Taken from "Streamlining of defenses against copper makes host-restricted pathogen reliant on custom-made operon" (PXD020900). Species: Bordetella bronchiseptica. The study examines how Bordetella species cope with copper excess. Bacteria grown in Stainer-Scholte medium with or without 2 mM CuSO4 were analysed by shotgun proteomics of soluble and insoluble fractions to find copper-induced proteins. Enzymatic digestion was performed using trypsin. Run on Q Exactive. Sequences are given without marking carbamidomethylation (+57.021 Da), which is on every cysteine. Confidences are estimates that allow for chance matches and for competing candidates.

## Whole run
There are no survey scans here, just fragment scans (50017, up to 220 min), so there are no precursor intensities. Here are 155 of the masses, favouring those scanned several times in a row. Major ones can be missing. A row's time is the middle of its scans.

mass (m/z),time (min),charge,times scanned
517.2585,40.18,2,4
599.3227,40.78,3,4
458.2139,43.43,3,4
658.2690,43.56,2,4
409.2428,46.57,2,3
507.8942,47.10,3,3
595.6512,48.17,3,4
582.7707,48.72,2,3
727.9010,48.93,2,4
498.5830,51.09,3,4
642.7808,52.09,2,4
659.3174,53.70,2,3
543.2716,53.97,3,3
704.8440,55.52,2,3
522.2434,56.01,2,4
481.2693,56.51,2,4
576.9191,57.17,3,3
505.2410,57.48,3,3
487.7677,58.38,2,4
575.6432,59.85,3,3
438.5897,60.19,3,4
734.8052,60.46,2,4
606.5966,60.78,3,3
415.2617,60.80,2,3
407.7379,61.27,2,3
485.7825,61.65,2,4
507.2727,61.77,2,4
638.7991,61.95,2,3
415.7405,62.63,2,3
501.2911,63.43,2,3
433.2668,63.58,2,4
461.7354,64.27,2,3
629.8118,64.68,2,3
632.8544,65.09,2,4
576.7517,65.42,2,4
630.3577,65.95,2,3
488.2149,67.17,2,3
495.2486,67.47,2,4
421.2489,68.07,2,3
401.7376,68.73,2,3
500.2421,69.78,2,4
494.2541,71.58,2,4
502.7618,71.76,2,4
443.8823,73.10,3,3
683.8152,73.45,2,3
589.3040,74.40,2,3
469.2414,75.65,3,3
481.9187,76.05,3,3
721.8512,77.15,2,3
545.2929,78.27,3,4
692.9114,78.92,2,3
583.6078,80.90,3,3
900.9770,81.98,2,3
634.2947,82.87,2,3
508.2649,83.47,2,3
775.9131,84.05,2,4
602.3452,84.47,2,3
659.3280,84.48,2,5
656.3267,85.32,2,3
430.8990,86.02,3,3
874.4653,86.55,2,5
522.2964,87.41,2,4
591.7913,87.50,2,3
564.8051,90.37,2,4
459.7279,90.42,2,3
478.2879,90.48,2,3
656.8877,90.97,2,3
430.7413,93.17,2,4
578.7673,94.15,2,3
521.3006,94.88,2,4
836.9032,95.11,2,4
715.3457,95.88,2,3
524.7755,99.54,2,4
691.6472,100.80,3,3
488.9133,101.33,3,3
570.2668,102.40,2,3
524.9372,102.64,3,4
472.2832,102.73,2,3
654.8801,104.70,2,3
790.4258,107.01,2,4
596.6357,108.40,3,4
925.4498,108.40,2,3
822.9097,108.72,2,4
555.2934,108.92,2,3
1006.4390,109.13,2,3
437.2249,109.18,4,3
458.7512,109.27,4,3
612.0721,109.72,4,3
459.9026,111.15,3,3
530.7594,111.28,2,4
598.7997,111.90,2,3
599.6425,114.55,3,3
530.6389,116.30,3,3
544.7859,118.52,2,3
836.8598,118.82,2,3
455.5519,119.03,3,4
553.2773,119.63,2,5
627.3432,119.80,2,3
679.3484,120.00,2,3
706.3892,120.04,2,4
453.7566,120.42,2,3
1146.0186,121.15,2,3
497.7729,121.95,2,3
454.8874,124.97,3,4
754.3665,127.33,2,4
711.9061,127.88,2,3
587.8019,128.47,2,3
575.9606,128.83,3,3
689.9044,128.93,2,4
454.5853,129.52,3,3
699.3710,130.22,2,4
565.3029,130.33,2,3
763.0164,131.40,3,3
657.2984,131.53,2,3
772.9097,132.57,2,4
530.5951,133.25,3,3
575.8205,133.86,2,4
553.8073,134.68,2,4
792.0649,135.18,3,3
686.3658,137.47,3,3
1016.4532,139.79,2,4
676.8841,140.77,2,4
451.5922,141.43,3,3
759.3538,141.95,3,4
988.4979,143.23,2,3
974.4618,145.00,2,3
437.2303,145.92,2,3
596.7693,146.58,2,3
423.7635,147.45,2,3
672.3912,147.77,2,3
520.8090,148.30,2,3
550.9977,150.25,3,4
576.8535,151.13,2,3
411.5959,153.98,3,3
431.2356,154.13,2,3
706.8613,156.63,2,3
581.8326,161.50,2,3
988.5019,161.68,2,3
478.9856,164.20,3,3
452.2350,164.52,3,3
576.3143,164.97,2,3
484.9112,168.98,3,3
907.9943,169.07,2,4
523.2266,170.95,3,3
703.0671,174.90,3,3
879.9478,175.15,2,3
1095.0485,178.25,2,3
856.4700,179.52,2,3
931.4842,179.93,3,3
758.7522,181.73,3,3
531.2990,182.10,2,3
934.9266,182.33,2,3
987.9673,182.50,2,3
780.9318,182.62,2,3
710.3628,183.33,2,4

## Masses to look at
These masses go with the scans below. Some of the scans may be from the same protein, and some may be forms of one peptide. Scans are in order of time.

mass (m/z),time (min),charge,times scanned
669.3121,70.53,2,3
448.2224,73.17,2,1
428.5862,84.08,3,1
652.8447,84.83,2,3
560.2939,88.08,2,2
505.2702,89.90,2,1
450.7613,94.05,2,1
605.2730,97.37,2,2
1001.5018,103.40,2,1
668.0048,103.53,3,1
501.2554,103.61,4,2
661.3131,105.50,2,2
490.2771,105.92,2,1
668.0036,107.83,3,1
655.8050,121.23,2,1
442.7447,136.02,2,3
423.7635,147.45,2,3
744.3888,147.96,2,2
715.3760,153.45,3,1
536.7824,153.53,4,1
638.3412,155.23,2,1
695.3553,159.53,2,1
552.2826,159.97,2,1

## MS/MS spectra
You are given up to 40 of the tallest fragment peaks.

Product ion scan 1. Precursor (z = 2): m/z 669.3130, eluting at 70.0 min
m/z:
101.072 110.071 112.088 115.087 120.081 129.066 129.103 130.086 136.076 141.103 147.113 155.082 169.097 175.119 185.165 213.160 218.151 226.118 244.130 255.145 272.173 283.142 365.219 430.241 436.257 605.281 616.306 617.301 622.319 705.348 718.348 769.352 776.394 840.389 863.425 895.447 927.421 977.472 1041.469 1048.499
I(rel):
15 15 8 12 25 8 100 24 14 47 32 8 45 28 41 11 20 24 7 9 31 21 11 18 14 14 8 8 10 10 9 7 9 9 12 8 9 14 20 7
Candidates, best first: {"GAPANSAM(+15.99)ADAFAK": "confident"}
Marked peaks:
| m/z | ion |
|---|---|
| 147.11 | y1 |
| 218.15 | y2 |
| 365.22 | y3 |
| 436.26 | y4 |
| 622.32 | y6 |
| 769.35 | y7 |
| 840.39 | y8 |
| 927.42 | y9 |
| 1041.47 | y10 |
| 605.28 | y12++ |
| 129.07 | b2 |
| 226.12 | b3 |
| 129.10 | y1-H2O |
| 130.09 | y1-NH3 |
| 776.39 | y8-CH4SO |
| 863.43 | y9-CH4SO |
| 977.47 | y10-CH4SO |
| 1048.50 | y11-CH4SO |
| 101.07 | a2 |
| 283.14 | int. PAN |
| 120.08 | imm. F |

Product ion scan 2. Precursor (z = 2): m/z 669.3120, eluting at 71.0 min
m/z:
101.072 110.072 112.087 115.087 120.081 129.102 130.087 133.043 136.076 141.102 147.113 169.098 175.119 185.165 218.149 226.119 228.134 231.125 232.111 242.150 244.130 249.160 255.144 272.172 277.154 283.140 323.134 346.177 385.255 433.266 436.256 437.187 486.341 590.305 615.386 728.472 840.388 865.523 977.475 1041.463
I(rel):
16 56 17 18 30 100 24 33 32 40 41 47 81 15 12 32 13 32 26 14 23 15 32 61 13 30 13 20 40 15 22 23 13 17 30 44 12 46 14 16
The same precursor as scan 1. Shared peaks include that scan's b3, y1, y2, y4, y8 and y10.
Candidates, best first: {"GAPANSAM(+15.99)ADAFAK": "fairly confident"}
Marked peaks:
| m/z | ion |
|---|---|
| 147.11 | y1 |
| 218.15 | y2 |
| 436.26 | y4 |
| 840.39 | y8 |
| 1041.46 | y10 |
| 226.12 | b3 |
| 129.10 | y1-H2O |
| 130.09 | y1-NH3 |
| 101.07 | a2 |
| 120.08 | imm. F |

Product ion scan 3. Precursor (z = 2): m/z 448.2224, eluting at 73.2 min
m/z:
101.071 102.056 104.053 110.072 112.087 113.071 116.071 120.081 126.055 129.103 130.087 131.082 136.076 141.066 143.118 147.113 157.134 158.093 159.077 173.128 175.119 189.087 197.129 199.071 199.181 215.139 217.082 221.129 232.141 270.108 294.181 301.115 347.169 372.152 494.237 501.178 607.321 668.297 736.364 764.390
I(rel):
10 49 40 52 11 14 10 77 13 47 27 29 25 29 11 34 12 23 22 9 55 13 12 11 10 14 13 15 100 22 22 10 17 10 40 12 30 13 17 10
Candidates, best first: {"ASELFDGR with an M+1 precursor": "fairly confident"}
Marked peaks:
| m/z | ion |
|---|---|
| 175.12 | y1 |
| 232.14 | y2 |
| 347.17 | y3 |
| 494.24 | y4 |
| 607.32 | y5 |
| 736.36 | y6 |
| 159.08 | b2 |
| 158.09 | y1-NH3 |
| 141.07 | b2-H2O |
| 270.11 | b3-H2O |
| 131.08 | a2 |
| 189.09 | int. SE-CO |
| 199.07 | int. SE-H2O |
| 217.08 | int. SE |
| 102.06 | imm. E |
| 112.09 | imm. R-NH3 |
| 120.08 | imm. F |

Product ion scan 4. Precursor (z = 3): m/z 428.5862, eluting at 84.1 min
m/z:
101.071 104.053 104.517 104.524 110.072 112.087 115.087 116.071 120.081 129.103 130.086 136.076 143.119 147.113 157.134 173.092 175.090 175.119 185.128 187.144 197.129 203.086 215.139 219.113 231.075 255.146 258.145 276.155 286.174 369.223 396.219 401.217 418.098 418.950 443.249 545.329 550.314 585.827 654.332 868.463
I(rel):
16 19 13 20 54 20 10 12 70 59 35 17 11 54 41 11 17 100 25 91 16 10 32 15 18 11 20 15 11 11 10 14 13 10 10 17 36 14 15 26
Candidates, best first: {"IATITLNRPER": "fairly confident"}
Marked peaks:
| m/z | ion |
|---|---|
| 175.12 | y1 |
| 401.22 | y3 |
| 443.25 | y7++ |
| 550.31 | y9++ |
| 585.83 | y10++ |
| 185.13 | b2 |
| 286.17 | b3 |
| 654.33 | y5-NH3 |
| 868.46 | y7-NH3 |
| 157.13 | a2 |
| 112.09 | imm. R-NH3 |

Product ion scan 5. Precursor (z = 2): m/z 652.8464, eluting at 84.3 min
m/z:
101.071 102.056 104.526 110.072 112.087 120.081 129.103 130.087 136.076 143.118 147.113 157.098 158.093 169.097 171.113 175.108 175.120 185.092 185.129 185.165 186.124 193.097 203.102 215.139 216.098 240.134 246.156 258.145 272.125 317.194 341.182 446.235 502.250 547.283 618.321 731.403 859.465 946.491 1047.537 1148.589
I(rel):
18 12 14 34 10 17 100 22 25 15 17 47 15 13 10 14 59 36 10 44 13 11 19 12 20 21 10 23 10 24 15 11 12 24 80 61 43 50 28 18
Candidates, best first: {"GVTTSQLATEAAR": "confident"}
Marked peaks:
| m/z | ion |
|---|---|
| 175.12 | y1 |
| 246.16 | y2 |
| 317.19 | y3 |
| 446.24 | y4 |
| 547.28 | y5 |
| 618.32 | y6 |
| 731.40 | y7 |
| 946.49 | y9 |
| 1047.54 | y10 |
| 1148.59 | y11 |
| 157.10 | b2 |
| 258.15 | b3 |
| 859.47 | b9 |
| 158.09 | y1-NH3 |
| 240.13 | b3-H2O |
| 341.18 | b4-H2O |
| 129.10 | a2 |
| 175.11 | int. TT-CO |
| 185.09 | int. TT-H2O |
| 185.13 | int. LA |
| 203.10 | int. TT |
| 216.10 | int. SQ |
| 272.13 | int. EAA |
| 101.07 | imm. Q |
| 102.06 | imm. E |
| 112.09 | imm. R-NH3 |

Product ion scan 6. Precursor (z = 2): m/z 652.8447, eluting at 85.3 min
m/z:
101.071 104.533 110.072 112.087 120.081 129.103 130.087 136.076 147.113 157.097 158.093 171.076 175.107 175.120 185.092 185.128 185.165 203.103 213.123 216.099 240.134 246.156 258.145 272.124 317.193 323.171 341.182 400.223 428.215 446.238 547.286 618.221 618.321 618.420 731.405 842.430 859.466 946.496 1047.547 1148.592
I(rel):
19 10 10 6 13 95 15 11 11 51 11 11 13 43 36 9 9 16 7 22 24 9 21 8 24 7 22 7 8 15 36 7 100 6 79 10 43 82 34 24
The same precursor as scan 5. Recurring here: that scan's y3, y4, y5, y6, y7, y9, y10 and y11.
Candidates, best first: {"GVTTSQLATEAAR": "confident"}
Marked peaks:
| m/z | ion |
|---|---|
| 175.12 | y1 |
| 246.16 | y2 |
| 317.19 | y3 |
| 446.24 | y4 |
| 547.29 | y5 |
| 618.32 | y6 |
| 731.41 | y7 |
| 946.50 | y9 |
| 1047.55 | y10 |
| 1148.59 | y11 |
| 157.10 | b2 |
| 258.15 | b3 |
| 158.09 | y1-NH3 |
| 240.13 | b3-H2O |
| 341.18 | b4-H2O |
| 428.22 | b5-H2O |
| 842.43 | b9-NH3 |
| 129.10 | a2 |
| 175.11 | int. TT-CO |
| 185.09 | int. TT-H2O |
| 185.13 | int. LA |
| 203.10 | int. TT |
| 216.10 | int. SQ |
| 272.12 | int. EAA |
| 101.07 | imm. Q |
| 112.09 | imm. R-NH3 |

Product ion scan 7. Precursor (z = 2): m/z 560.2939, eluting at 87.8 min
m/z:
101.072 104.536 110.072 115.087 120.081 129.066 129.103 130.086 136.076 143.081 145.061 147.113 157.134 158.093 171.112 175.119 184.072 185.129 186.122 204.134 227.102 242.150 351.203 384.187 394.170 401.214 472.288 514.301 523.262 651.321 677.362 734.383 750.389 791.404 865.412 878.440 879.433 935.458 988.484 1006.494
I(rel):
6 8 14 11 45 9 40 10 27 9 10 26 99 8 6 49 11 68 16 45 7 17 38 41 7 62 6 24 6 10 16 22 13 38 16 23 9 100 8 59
Candidates, best first: {"IAGSGGYLPER": "confident"}
Marked peaks:
| m/z | ion |
|---|---|
| 175.12 | y1 |
| 401.21 | y3 |
| 514.30 | y4 |
| 677.36 | y5 |
| 734.38 | y6 |
| 791.40 | y7 |
| 878.44 | y8 |
| 935.46 | y9 |
| 1006.49 | y10 |
| 185.13 | b2 |
| 242.15 | b3 |
| 158.09 | y1-NH3 |
| 384.19 | y3-NH3 |
| 988.48 | y10-H2O |
| 157.13 | a2 |
| 101.07 | int. AG-CO |
| 129.07 | int. AG |
| 145.06 | int. GS |
| 227.10 | int. PE |
| 136.08 | imm. Y |

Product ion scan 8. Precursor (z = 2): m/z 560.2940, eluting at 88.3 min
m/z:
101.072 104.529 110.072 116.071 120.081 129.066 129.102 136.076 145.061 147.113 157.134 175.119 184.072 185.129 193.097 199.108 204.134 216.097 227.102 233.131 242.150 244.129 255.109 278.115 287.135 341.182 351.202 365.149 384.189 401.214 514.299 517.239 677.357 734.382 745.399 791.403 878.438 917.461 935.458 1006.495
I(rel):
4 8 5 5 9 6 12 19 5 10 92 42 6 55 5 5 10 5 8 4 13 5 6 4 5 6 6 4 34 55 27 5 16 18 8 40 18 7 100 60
The same precursor as scan 7. The peaks in common include scan 7's y3, y4, y5, y6, y7, y8, y9 and y10.
Candidates, best first: {"IAGSGGYLPER": "confident"}
Marked peaks:
| m/z | ion |
|---|---|
| 175.12 | y1 |
| 401.21 | y3 |
| 514.30 | y4 |
| 677.36 | y5 |
| 734.38 | y6 |
| 791.40 | y7 |
| 878.44 | y8 |
| 935.46 | y9 |
| 1006.50 | y10 |
| 185.13 | b2 |
| 242.15 | b3 |
| 287.14 | y2-NH3 |
| 384.19 | y3-NH3 |
| 157.13 | a2 |
| 101.07 | int. AG-CO |
| 129.07 | int. AG |
| 145.06 | int. GS |
| 199.11 | int. PE-CO |
| 216.10 | int. AGS |
| 227.10 | int. PE |
| 278.12 | int. GGY |
| 136.08 | imm. Y |

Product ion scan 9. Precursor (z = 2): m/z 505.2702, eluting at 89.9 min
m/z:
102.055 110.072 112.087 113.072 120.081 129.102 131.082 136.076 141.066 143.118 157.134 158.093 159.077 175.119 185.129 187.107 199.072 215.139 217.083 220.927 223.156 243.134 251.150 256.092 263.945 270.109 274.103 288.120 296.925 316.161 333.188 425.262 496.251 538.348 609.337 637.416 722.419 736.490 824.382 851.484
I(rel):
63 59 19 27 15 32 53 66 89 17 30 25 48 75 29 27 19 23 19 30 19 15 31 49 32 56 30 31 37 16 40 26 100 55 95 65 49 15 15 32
Candidates, best first: {"ASELLYTGR": "confident"}
Marked peaks:
| m/z | ion |
|---|---|
| 175.12 | y1 |
| 333.19 | y3 |
| 496.25 | y4 |
| 609.34 | y5 |
| 722.42 | y6 |
| 159.08 | b2 |
| 288.12 | b3 |
| 158.09 | y1-NH3 |
| 316.16 | y3-NH3 |
| 141.07 | b2-H2O |
| 270.11 | b3-H2O |
| 131.08 | a2 |
| 199.07 | int. SE-H2O |
| 215.14 | int. EL-CO |
| 217.08 | int. SE |
| 243.13 | int. EL |
| 102.06 | imm. E |
| 112.09 | imm. R-NH3 |
| 136.08 | imm. Y |
Another precursor seems to contribute: GTDVVLHLR [z=2] - b3 274.10, y3 425.26, y4 538.35, y5 637.42

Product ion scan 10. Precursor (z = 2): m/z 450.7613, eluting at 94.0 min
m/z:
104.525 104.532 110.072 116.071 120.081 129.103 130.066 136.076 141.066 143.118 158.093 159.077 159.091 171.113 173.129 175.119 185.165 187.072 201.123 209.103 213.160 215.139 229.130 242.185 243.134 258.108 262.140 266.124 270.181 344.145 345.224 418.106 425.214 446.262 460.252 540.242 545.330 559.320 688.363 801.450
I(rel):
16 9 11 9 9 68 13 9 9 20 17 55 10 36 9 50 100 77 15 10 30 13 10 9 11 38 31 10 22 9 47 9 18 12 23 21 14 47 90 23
Candidates, best first: {"VLEVDVAR": "confident"}
Marked peaks:
| m/z | ion |
|---|---|
| 175.12 | y1 |
| 345.22 | y3 |
| 460.25 | y4 |
| 559.32 | y5 |
| 688.36 | y6 |
| 801.45 | y7 |
| 213.16 | b2 |
| 158.09 | y1-NH3 |
| 229.13 | y2-NH3 |
| 185.17 | a2 |
| 143.12 | int. VA-CO |
| 171.11 | int. VA |
| 215.14 | int. LE-CO |
| 243.13 | int. LE |
| 344.15 | int. EVD |

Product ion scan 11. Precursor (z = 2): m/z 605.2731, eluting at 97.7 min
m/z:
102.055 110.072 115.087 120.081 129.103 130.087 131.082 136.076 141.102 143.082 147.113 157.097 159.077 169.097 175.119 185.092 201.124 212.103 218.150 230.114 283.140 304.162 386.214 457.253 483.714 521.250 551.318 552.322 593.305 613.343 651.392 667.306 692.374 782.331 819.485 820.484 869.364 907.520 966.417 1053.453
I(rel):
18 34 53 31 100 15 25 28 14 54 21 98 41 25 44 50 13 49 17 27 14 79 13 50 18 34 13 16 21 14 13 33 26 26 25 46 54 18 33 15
Candidates, best first: {"GVSPSDFTDER": "confident"}
Marked peaks:
| m/z | ion |
|---|---|
| 175.12 | y1 |
| 304.16 | y2 |
| 667.31 | y5 |
| 782.33 | y6 |
| 869.36 | y7 |
| 966.42 | y8 |
| 483.71 | y8++ |
| 1053.45 | y9 |
| 157.10 | b2 |
| 129.10 | a2 |
| 185.09 | int. SP |
| 102.06 | imm. E |
| 120.08 | imm. F |

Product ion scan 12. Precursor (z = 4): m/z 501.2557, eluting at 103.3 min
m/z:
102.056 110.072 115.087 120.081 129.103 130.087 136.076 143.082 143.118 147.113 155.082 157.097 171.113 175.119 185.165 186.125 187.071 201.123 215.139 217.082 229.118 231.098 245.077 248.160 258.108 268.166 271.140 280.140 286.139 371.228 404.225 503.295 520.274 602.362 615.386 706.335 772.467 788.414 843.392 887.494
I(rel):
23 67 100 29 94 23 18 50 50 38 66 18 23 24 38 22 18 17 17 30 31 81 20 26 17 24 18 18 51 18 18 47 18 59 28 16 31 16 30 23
Candidates, best first: {"AADEPGILAAHLHADGSQTK": "fairly confident"}
Marked peaks:
| m/z | ion |
|---|---|
| 147.11 | y1 |
| 248.16 | y2 |
| 520.27 | y5 |
| 706.34 | y7 |
| 843.39 | y8 |
| 143.08 | b2 |
| 258.11 | b3 |
| 129.10 | y1-H2O |
| 130.09 | y1-NH3 |
| 115.09 | a2 |
| 268.17 | int. PGI |
| 280.14 | int. AAH |
| 102.06 | imm. E |
| 110.07 | imm. H |

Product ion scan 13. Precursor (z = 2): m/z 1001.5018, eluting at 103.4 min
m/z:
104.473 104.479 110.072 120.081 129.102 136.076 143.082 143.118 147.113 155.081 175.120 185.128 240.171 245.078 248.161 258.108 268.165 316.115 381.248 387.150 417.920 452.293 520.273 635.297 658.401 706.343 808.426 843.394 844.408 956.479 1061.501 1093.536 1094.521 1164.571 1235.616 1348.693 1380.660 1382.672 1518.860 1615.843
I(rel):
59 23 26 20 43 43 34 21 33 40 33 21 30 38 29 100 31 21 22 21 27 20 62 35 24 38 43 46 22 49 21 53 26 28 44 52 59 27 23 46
The same neutral mass as scan 12, at another charge and at about the same time. Shared peaks include that scan's b2, b3, y1, y2, y5, y7 and y8.
Candidates, best first: {"AADEPGILAAHLHADGSQTK": "confident"}
Marked peaks:
| m/z | ion |
|---|---|
| 147.11 | y1 |
| 248.16 | y2 |
| 520.27 | y5 |
| 635.30 | y6 |
| 706.34 | y7 |
| 843.39 | y8 |
| 956.48 | y9 |
| 1093.54 | y10 |
| 1164.57 | y11 |
| 1235.62 | y12 |
| 1348.69 | y13 |
| 1615.84 | y16 |
| 808.43 | y16++ |
| 143.08 | b2 |
| 258.11 | b3 |
| 387.15 | b4 |
| 129.10 | y1-H2O |
| 155.08 | int. PG |
| 185.13 | int. LA |
| 245.08 | int. DE |
| 268.17 | int. PGI |
| 316.12 | int. ADE |
| 381.25 | int. PGIL |
| 110.07 | imm. H |

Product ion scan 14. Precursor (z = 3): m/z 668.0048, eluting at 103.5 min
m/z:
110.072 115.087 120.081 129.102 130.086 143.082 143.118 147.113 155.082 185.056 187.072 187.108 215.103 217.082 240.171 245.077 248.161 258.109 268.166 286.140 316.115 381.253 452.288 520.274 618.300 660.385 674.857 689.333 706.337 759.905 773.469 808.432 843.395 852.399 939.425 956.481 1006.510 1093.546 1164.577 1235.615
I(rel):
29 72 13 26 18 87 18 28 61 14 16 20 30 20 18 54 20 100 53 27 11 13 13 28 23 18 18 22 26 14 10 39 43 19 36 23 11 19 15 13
The same neutral mass as scan 12, at another charge and at about the same time. Recurring here: that scan's b2, b3, y1, y2, y5, y7 and y8.
Candidates, best first: {"AADEPGILAAHLHADGSQTK": "confident"}
Marked peaks:
| m/z | ion |
|---|---|
| 147.11 | y1 |
| 248.16 | y2 |
| 520.27 | y5 |
| 706.34 | y7 |
| 843.40 | y8 |
| 956.48 | y9 |
| 1093.55 | y10 |
| 1164.58 | y11 |
| 1235.62 | y12 |
| 674.86 | y13++ |
| 759.91 | y15++ |
| 808.43 | y16++ |
| 143.08 | b2 |
| 258.11 | b3 |
| 129.10 | y1-H2O |
| 130.09 | y1-NH3 |
| 115.09 | a2 |
| 155.08 | int. PG |
| 187.07 | int. AD |
| 217.08 | int. DE-CO |
| 245.08 | int. DE |
| 268.17 | int. PGI |
| 316.12 | int. ADE |
| 381.25 | int. PGIL |
| 452.29 | int. PGILA |
| 110.07 | imm. H |

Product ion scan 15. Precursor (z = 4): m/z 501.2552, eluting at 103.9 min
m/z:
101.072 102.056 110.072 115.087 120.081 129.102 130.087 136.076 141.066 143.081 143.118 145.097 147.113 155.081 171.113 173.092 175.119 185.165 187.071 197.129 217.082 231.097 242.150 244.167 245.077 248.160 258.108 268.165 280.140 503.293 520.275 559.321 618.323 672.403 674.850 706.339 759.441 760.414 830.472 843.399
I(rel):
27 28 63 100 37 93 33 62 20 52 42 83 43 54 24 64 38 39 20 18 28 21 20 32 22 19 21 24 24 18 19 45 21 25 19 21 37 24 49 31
The same neutral mass as scan 14, at another charge and at about the same time. The peaks in common include that scan's b2, b3, y1, y2, y5, y7, y8 and y13++.
Candidates, best first: {"AADEPGILAAHLHADGSQTK": "fairly confident"}
Marked peaks:
| m/z | ion |
|---|---|
| 147.11 | y1 |
| 248.16 | y2 |
| 520.28 | y5 |
| 706.34 | y7 |
| 843.40 | y8 |
| 674.85 | y13++ |
| 143.08 | b2 |
| 258.11 | b3 |
| 129.10 | y1-H2O |
| 130.09 | y1-NH3 |
| 115.09 | a2 |
| 268.17 | int. PGI |
| 280.14 | int. AAH |
| 101.07 | imm. Q |
| 102.06 | imm. E |
| 110.07 | imm. H |
Another precursor seems to contribute: TAASIAEALR [z=2] - b2 173.09, y1 175.12, y5 559.32, y6 672.40, y7 759.44, y8 830.47

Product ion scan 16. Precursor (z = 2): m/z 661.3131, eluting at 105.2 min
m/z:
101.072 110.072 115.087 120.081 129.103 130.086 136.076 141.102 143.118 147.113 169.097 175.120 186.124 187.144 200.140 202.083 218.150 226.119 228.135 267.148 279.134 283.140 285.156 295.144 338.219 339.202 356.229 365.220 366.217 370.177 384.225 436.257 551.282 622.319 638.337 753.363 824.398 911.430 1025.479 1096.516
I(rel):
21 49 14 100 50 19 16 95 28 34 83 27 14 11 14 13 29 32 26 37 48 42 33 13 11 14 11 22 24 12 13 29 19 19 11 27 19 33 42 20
Compared with scan 2, this peptide measures about 16.00 Da lighter. Recurring here: scan 2's b3, y1, y2 and y4. Shifted by that mass: that scan's y8 to 824.40, y10 to 1025.48.
Candidates, best first: {"GAPANSAMADAFAK": "confident"}
Marked peaks:
| m/z | ion |
|---|---|
| 147.11 | y1 |
| 218.15 | y2 |
| 365.22 | y3 |
| 436.26 | y4 |
| 551.28 | y5 |
| 622.32 | y6 |
| 753.36 | y7 |
| 824.40 | y8 |
| 911.43 | y9 |
| 1025.48 | y10 |
| 1096.52 | y11 |
| 226.12 | b3 |
| 129.10 | y1-H2O |
| 130.09 | y1-NH3 |
| 200.14 | y2-H2O |
| 101.07 | a2 |
| 283.14 | int. PAN |
| 120.08 | imm. F |

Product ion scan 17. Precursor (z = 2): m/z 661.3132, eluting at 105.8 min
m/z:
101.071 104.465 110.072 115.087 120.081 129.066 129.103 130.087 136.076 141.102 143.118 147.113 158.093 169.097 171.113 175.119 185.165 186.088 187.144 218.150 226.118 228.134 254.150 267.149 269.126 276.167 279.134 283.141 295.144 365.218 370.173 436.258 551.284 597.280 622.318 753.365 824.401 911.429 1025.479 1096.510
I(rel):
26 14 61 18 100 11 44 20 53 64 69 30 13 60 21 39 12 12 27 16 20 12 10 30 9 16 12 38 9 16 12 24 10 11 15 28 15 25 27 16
The same precursor as scan 16. Recurring here: scan 16's y4, y5, y6, y7, y8, y9, y10 and y11.
Candidates, best first: {"GAPANSAMADAFAK": "confident"}
Marked peaks:
| m/z | ion |
|---|---|
| 147.11 | y1 |
| 218.15 | y2 |
| 365.22 | y3 |
| 436.26 | y4 |
| 551.28 | y5 |
| 622.32 | y6 |
| 753.37 | y7 |
| 824.40 | y8 |
| 911.43 | y9 |
| 1025.48 | y10 |
| 1096.51 | y11 |
| 597.28 | y12++ |
| 129.07 | b2 |
| 226.12 | b3 |
| 129.10 | y1-H2O |
| 130.09 | y1-NH3 |
| 101.07 | a2 |
| 283.14 | int. PAN |
| 370.17 | int. PANS |
| 120.08 | imm. F |

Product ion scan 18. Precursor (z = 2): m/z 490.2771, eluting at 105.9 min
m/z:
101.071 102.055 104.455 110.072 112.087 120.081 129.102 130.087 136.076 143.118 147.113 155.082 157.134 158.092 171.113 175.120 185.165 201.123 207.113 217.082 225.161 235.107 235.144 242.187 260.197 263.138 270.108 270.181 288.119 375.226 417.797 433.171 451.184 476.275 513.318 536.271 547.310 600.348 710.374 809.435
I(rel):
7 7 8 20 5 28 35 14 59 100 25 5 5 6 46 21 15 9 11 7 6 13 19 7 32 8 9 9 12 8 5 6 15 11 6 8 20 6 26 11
Candidates, best first: {"GLVYATDIK": "confident"}
Marked peaks:
| m/z | ion |
|---|---|
| 147.11 | y1 |
| 260.20 | y2 |
| 375.23 | y3 |
| 476.28 | y4 |
| 547.31 | y5 |
| 710.37 | y6 |
| 809.44 | y7 |
| 171.11 | b2 |
| 270.18 | b3 |
| 129.10 | y1-H2O |
| 130.09 | y1-NH3 |
| 143.12 | a2 |
| 242.19 | a3 |
| 207.11 | int. YA-CO |
| 217.08 | int. TD |
| 235.11 | int. YA |
| 235.14 | int. VY-CO |
| 263.14 | int. VY |
| 270.11 | int. ATD-H2O |
| 288.12 | int. ATD |
| 451.18 | int. YATD |
| 136.08 | imm. Y |

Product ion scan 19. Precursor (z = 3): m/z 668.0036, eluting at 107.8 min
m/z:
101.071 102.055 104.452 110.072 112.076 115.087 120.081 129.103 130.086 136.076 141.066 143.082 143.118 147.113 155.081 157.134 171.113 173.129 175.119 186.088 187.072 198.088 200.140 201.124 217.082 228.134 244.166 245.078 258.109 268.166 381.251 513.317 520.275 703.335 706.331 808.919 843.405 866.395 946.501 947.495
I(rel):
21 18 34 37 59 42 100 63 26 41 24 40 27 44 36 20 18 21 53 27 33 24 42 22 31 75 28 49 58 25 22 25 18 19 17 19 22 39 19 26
The same neutral mass as scan 13, at another charge, but 4 min later. Recurring here: that scan's b2, b3, y1, y5, y7 and y8.
Candidates, best first: {"AADEPGILAAHLHADGSQTK": "fairly confident"}
Marked peaks:
| m/z | ion |
|---|---|
| 147.11 | y1 |
| 520.28 | y5 |
| 706.33 | y7 |
| 843.41 | y8 |
| 143.08 | b2 |
| 258.11 | b3 |
| 129.10 | y1-H2O |
| 130.09 | y1-NH3 |
| 115.09 | a2 |
| 268.17 | int. PGI |
| 381.25 | int. PGIL |
| 101.07 | imm. Q |
| 102.06 | imm. E |
| 110.07 | imm. H |

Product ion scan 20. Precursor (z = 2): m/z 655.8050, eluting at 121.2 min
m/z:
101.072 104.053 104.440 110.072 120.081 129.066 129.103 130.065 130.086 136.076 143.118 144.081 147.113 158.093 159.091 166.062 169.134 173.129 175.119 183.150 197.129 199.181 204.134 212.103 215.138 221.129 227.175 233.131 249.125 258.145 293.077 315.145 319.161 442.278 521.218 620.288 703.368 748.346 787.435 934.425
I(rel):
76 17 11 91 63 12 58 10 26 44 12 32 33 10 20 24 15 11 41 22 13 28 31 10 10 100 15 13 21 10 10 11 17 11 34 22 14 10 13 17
Candidates, best first: {"TFQWQVSDDGK": "confident"}
Marked peaks:
| m/z | ion |
|---|---|
| 147.11 | y1 |
| 204.13 | y2 |
| 319.16 | y3 |
| 521.22 | y5 |
| 620.29 | y6 |
| 748.35 | y7 |
| 934.43 | y8 |
| 249.13 | b2 |
| 129.10 | y1-H2O |
| 130.09 | y1-NH3 |
| 221.13 | a2 |
| 101.07 | imm. Q |
| 120.08 | imm. F |
| 159.09 | imm. W |

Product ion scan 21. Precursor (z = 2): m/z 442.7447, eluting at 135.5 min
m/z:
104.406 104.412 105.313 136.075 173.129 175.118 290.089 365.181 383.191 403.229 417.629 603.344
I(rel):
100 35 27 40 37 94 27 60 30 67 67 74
Candidates, best first: {"(-17.03)-QAVTVLDR": "confident"}
Marked peaks:
| m/z | ion |
|---|---|
| 175.12 | y1 |
| 403.23 | y3 |
| 603.34 | y5 |
| 383.19 | b4 |
| 365.18 | b4-H2O |

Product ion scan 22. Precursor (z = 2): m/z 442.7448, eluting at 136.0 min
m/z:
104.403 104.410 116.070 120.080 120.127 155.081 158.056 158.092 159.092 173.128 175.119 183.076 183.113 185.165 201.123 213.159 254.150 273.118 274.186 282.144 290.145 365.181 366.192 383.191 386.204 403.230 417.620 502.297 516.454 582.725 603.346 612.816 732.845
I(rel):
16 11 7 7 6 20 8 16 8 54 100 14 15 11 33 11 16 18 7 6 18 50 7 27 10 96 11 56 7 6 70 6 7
Same precursor as scan 21. The peaks in common include scan 21's b4, y1, y3 and y5.
Candidates, best first: {"(-17.03)-QAVTVLDR": "confident"}
Marked peaks:
| m/z | ion |
|---|---|
| 175.12 | y1 |
| 290.15 | y2 |
| 403.23 | y3 |
| 502.30 | y4 |
| 603.35 | y5 |
| 183.08 | b2 |
| 282.14 | b3 |
| 383.19 | b4 |
| 158.09 | y1-NH3 |
| 273.12 | y2-NH3 |
| 386.20 | y3-NH3 |
| 365.18 | b4-H2O |
| 155.08 | a2 |
| 254.15 | a3 |
| 173.13 | int. VT-CO |
| 183.11 | int. VT-H2O |
| 185.17 | int. VL-CO |
| 201.12 | int. VT |
| 213.16 | int. VL |

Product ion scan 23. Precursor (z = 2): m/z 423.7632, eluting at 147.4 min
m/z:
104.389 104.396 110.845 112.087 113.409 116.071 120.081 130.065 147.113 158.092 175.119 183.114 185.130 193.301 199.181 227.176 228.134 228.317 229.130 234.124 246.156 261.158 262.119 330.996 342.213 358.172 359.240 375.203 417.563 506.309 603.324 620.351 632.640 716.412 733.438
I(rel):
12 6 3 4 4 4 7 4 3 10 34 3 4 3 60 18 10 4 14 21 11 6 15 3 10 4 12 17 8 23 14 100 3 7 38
Candidates, best first: {"ILNFLAR": "confident"}
Marked peaks:
| m/z | ion |
|---|---|
| 175.12 | y1 |
| 246.16 | y2 |
| 359.24 | y3 |
| 506.31 | y4 |
| 620.35 | y5 |
| 733.44 | y6 |
| 227.18 | b2 |
| 158.09 | y1-NH3 |
| 229.13 | y2-NH3 |
| 342.21 | y3-NH3 |
| 603.32 | y5-NH3 |
| 716.41 | y6-NH3 |
| 199.18 | a2 |
| 185.13 | int. LA |
| 228.13 | int. LN |
| 234.12 | int. NF-CO |
| 261.16 | int. FL |
| 262.12 | int. NF |
| 375.20 | int. LNF |
| 112.09 | imm. R-NH3 |
| 120.08 | imm. F |

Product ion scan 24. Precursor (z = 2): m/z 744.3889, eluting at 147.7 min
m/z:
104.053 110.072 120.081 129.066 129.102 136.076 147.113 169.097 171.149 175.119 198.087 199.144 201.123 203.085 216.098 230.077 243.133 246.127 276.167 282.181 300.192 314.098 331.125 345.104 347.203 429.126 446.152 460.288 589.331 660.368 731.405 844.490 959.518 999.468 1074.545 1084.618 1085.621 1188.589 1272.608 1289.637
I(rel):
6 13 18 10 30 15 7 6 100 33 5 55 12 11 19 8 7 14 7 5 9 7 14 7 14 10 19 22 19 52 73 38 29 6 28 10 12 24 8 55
Candidates, best first: {"VVTNDDLAAELATR": "confident"}
Marked peaks:
| m/z | ion |
|---|---|
| 175.12 | y1 |
| 276.17 | y2 |
| 347.20 | y3 |
| 460.29 | y4 |
| 589.33 | y5 |
| 660.37 | y6 |
| 731.41 | y7 |
| 844.49 | y8 |
| 959.52 | y9 |
| 1074.55 | y10 |
| 1188.59 | y11 |
| 1289.64 | y12 |
| 199.14 | b2 |
| 300.19 | b3 |
| 1272.61 | y12-NH3 |
| 282.18 | b3-H2O |
| 171.15 | a2 |
| 198.09 | int. TN-H2O |
| 201.12 | int. VT |
| 216.10 | int. TN |
| 230.08 | int. ND |
| 243.13 | int. EL |
| 331.13 | int. TND |
| 345.10 | int. NDD |
| 446.15 | int. TNDD |

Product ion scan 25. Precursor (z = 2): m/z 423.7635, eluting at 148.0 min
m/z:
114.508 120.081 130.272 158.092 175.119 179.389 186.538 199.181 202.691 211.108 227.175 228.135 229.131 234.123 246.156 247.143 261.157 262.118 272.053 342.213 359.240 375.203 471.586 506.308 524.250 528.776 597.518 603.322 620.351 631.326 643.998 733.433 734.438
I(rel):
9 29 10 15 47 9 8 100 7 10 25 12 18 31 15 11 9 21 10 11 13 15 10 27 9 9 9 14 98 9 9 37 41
The same precursor as scan 23. Recurring here: scan 23's b2, y1, y2, y3, y4, y5 and y6.
Candidates, best first: {"ILNFLAR": "confident"}
Marked peaks:
| m/z | ion |
|---|---|
| 175.12 | y1 |
| 246.16 | y2 |
| 359.24 | y3 |
| 506.31 | y4 |
| 620.35 | y5 |
| 733.43 | y6 |
| 227.18 | b2 |
| 158.09 | y1-NH3 |
| 229.13 | y2-NH3 |
| 342.21 | y3-NH3 |
| 603.32 | y5-NH3 |
| 199.18 | a2 |
| 228.14 | int. LN |
| 234.12 | int. NF-CO |
| 262.12 | int. NF |
| 375.20 | int. LNF |
| 120.08 | imm. F |

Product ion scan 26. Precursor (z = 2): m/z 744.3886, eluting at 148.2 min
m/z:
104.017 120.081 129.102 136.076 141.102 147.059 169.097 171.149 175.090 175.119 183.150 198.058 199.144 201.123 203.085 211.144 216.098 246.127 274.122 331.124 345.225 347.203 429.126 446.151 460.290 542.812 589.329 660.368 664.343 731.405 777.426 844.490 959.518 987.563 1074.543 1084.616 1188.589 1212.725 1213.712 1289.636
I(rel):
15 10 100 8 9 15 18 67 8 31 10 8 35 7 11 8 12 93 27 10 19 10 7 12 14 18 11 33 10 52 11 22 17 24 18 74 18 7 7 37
Same precursor as scan 24. Recurring here: that scan's y5, y6, y7, y8, y9, y10, y11 and y12.
Candidates, best first: {"VVTNDDLAAELATR": "confident"}
Marked peaks:
| m/z | ion |
|---|---|
| 175.12 | y1 |
| 347.20 | y3 |
| 460.29 | y4 |
| 589.33 | y5 |
| 660.37 | y6 |
| 731.41 | y7 |
| 844.49 | y8 |
| 959.52 | y9 |
| 1074.54 | y10 |
| 1188.59 | y11 |
| 1289.64 | y12 |
| 199.14 | b2 |
| 171.15 | a2 |
| 331.12 | int. TND |
| 446.15 | int. TNDD |

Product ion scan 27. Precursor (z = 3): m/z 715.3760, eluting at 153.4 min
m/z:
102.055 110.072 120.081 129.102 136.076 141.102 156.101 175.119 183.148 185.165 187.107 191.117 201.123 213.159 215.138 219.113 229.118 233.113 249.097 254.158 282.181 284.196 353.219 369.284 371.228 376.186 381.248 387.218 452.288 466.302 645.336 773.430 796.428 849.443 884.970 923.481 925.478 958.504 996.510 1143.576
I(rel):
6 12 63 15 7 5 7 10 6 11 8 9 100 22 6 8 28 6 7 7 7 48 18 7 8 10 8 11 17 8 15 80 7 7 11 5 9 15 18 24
Candidates, best first: {"DIFAELEKPGRDPRPEFK": "tentative"}
Marked peaks:
| m/z | ion |
|---|---|
| 773.43 | y6 |
| 387.22 | y6++ |
| 849.44 | y14++ |
| 884.97 | y15++ |
| 958.50 | y16++ |
| 229.12 | b2 |
| 376.19 | b3 |
| 129.10 | y1-H2O |
| 201.12 | a2 |
| 191.12 | int. FA-CO |
| 219.11 | int. FA |
| 353.22 | int. LEK-H2O |
| 371.23 | int. LEK |
| 102.06 | imm. E |
| 120.08 | imm. F |

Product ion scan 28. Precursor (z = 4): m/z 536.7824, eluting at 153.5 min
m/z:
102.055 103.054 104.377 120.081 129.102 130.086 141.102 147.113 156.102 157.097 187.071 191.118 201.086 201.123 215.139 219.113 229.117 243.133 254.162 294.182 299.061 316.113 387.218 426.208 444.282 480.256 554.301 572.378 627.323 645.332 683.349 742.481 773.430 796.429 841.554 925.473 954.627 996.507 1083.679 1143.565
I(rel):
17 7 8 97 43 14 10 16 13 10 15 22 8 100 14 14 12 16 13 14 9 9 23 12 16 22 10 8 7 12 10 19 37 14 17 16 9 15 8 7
Candidates, best first: {"DIFAELEKPGRDPRPEFK": "tentative"}
Marked peaks:
| m/z | ion |
|---|---|
| 147.11 | y1 |
| 294.18 | y2 |
| 773.43 | y6 |
| 387.22 | y6++ |
| 229.12 | b2 |
| 129.10 | y1-H2O |
| 130.09 | y1-NH3 |
| 201.12 | a2 |
| 191.12 | int. FA-CO |
| 201.09 | int. AE |
| 215.14 | int. EL-CO |
| 219.11 | int. FA |
| 243.13 | int. EL |
| 254.16 | int. PR |
| 426.21 | int. PGRD |
| 480.26 | int. PRPE |
| 627.32 | int. PRPEF |
| 102.06 | imm. E |
| 120.08 | imm. F |
Another precursor seems to contribute: VGEEIEIVGIKPTVK [z=3] - b2 157.10, y4 444.28, y5 572.38, y7 742.48, y8 841.55, y10 1083.68

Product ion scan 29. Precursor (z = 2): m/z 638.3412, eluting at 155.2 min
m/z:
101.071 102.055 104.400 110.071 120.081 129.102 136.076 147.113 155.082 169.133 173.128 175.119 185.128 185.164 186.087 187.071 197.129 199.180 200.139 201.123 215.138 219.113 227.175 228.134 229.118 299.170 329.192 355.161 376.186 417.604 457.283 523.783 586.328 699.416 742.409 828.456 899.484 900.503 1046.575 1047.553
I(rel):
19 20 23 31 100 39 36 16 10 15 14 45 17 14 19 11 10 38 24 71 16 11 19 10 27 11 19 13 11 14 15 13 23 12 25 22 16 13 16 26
Candidates, best first: {"DIFAELEKPGR with an M+1 precursor": "confident"}
Marked peaks:
| m/z | ion |
|---|---|
| 175.12 | y1 |
| 329.19 | y3 |
| 457.28 | y4 |
| 586.33 | y5 |
| 699.42 | y6 |
| 828.46 | y7 |
| 899.48 | y8 |
| 1046.58 | y9 |
| 523.78 | y9++ |
| 229.12 | b2 |
| 376.19 | b3 |
| 201.12 | a2 |
| 155.08 | int. PG |
| 219.11 | int. FA |
| 102.06 | imm. E |
| 120.08 | imm. F |

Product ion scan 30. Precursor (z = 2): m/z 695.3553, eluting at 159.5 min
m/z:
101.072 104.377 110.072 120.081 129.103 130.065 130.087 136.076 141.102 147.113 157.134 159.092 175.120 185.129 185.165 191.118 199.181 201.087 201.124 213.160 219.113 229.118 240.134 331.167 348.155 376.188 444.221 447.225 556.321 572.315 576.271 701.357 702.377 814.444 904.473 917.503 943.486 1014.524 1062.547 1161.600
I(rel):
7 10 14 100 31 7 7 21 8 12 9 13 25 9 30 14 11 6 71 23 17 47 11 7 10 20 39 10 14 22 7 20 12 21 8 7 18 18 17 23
Candidates, best first: {"DIFAELEKPGRD": "confident"}
Marked peaks:
| m/z | ion |
|---|---|
| 444.22 | y4 |
| 572.32 | y5 |
| 701.36 | y6 |
| 814.44 | y7 |
| 943.49 | y8 |
| 1014.52 | y9 |
| 1161.60 | y10 |
| 229.12 | b2 |
| 376.19 | b3 |
| 447.23 | b4 |
| 576.27 | b5 |
| 201.12 | a2 |
| 191.12 | int. FA-CO |
| 201.09 | int. AE |
| 219.11 | int. FA |
| 348.16 | int. FAE |
| 120.08 | imm. F |

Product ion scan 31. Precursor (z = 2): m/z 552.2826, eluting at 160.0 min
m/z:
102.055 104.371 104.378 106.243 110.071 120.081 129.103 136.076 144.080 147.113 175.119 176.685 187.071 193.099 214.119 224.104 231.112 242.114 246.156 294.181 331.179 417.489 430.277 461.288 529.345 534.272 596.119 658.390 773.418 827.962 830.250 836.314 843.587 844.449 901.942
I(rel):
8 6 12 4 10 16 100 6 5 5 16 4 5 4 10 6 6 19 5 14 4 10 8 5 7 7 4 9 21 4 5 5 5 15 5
Candidates, best first: not identified

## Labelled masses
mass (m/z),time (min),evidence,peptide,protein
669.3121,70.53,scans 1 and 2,GAPANSAM(+15.99)ADAFAK,tex
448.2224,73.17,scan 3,ASELFDGR with an M+1 precursor,-
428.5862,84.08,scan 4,IATITLNRPER,Enoyl-CoA hydratase/isomerase family protein (A0ABR4RIS9)
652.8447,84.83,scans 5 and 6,GVTTSQLATEAAR,fabH
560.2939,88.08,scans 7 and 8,IAGSGGYLPER,fabH
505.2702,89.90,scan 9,ASELLYTGR,Enoyl-CoA hydratase/isomerase family protein (A0ABR4RIS9)
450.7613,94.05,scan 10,VLEVDVAR,tex
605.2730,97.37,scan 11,GVSPSDFTDER,tex
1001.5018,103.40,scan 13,AADEPGILAAHLHADGSQTK,fabH
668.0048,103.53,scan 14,AADEPGILAAHLHADGSQTK,fabH
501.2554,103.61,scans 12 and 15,AADEPGILAAHLHADGSQTK,fabH
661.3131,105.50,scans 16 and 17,GAPANSAMADAFAK,tex
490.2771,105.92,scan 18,GLVYATDIK,Enoyl-CoA hydratase/isomerase family protein (A0ABR4RIS9)
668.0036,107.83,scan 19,AADEPGILAAHLHADGSQTK,fabH
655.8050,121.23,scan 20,TFQWQVSDDGK,Enoyl-CoA hydratase/isomerase family protein (A0ABR4RIS9)
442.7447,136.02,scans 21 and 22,(-17.03)-QAVTVLDR,fabH
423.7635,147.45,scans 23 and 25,ILNFLAR,fabH
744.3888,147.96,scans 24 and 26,VVTNDDLAAELATR,fabH
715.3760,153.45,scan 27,DIFAELEKPGRDPRPEFK (uncertain),"tex, if the peptide is right"
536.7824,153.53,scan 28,DIFAELEKPGRDPRPEFK (uncertain),"tex, if the peptide is right"
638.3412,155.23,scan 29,DIFAELEKPGR with an M+1 precursor,tex
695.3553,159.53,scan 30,DIFAELEKPGRD,tex
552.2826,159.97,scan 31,not assigned,-

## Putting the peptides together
- Scans 1, 2, 10, 11, 16, 17, 29 and 30: 5 peptides of Protein tex (tex, A0ABR4RHD6). These scans cover residues 627-637, 645-656, 733-740 and 784-797 of its 800 residues. Scans 27 and 28 may belong here too.
- Scans 4, 9, 18 and 20: 4 peptides of Enoyl-CoA hydratase/isomerase family protein (L490_4237, A0ABR4RIS9). These scans cover residues 24-45, 63-71 and 183-191 of its 285 residues.
- Scans 5, 6, 7, 8, 12, 13, 14, 15, 19, 21, 22, 23, 24, 25 and 26: 6 peptides of Beta-ketoacyl-[acyl-carrier-protein] synthase III (fabH, Q7WD20). These scans cover residues 11-35, 59-71, 179-198, 227-234 and 262-268 of its 329 residues.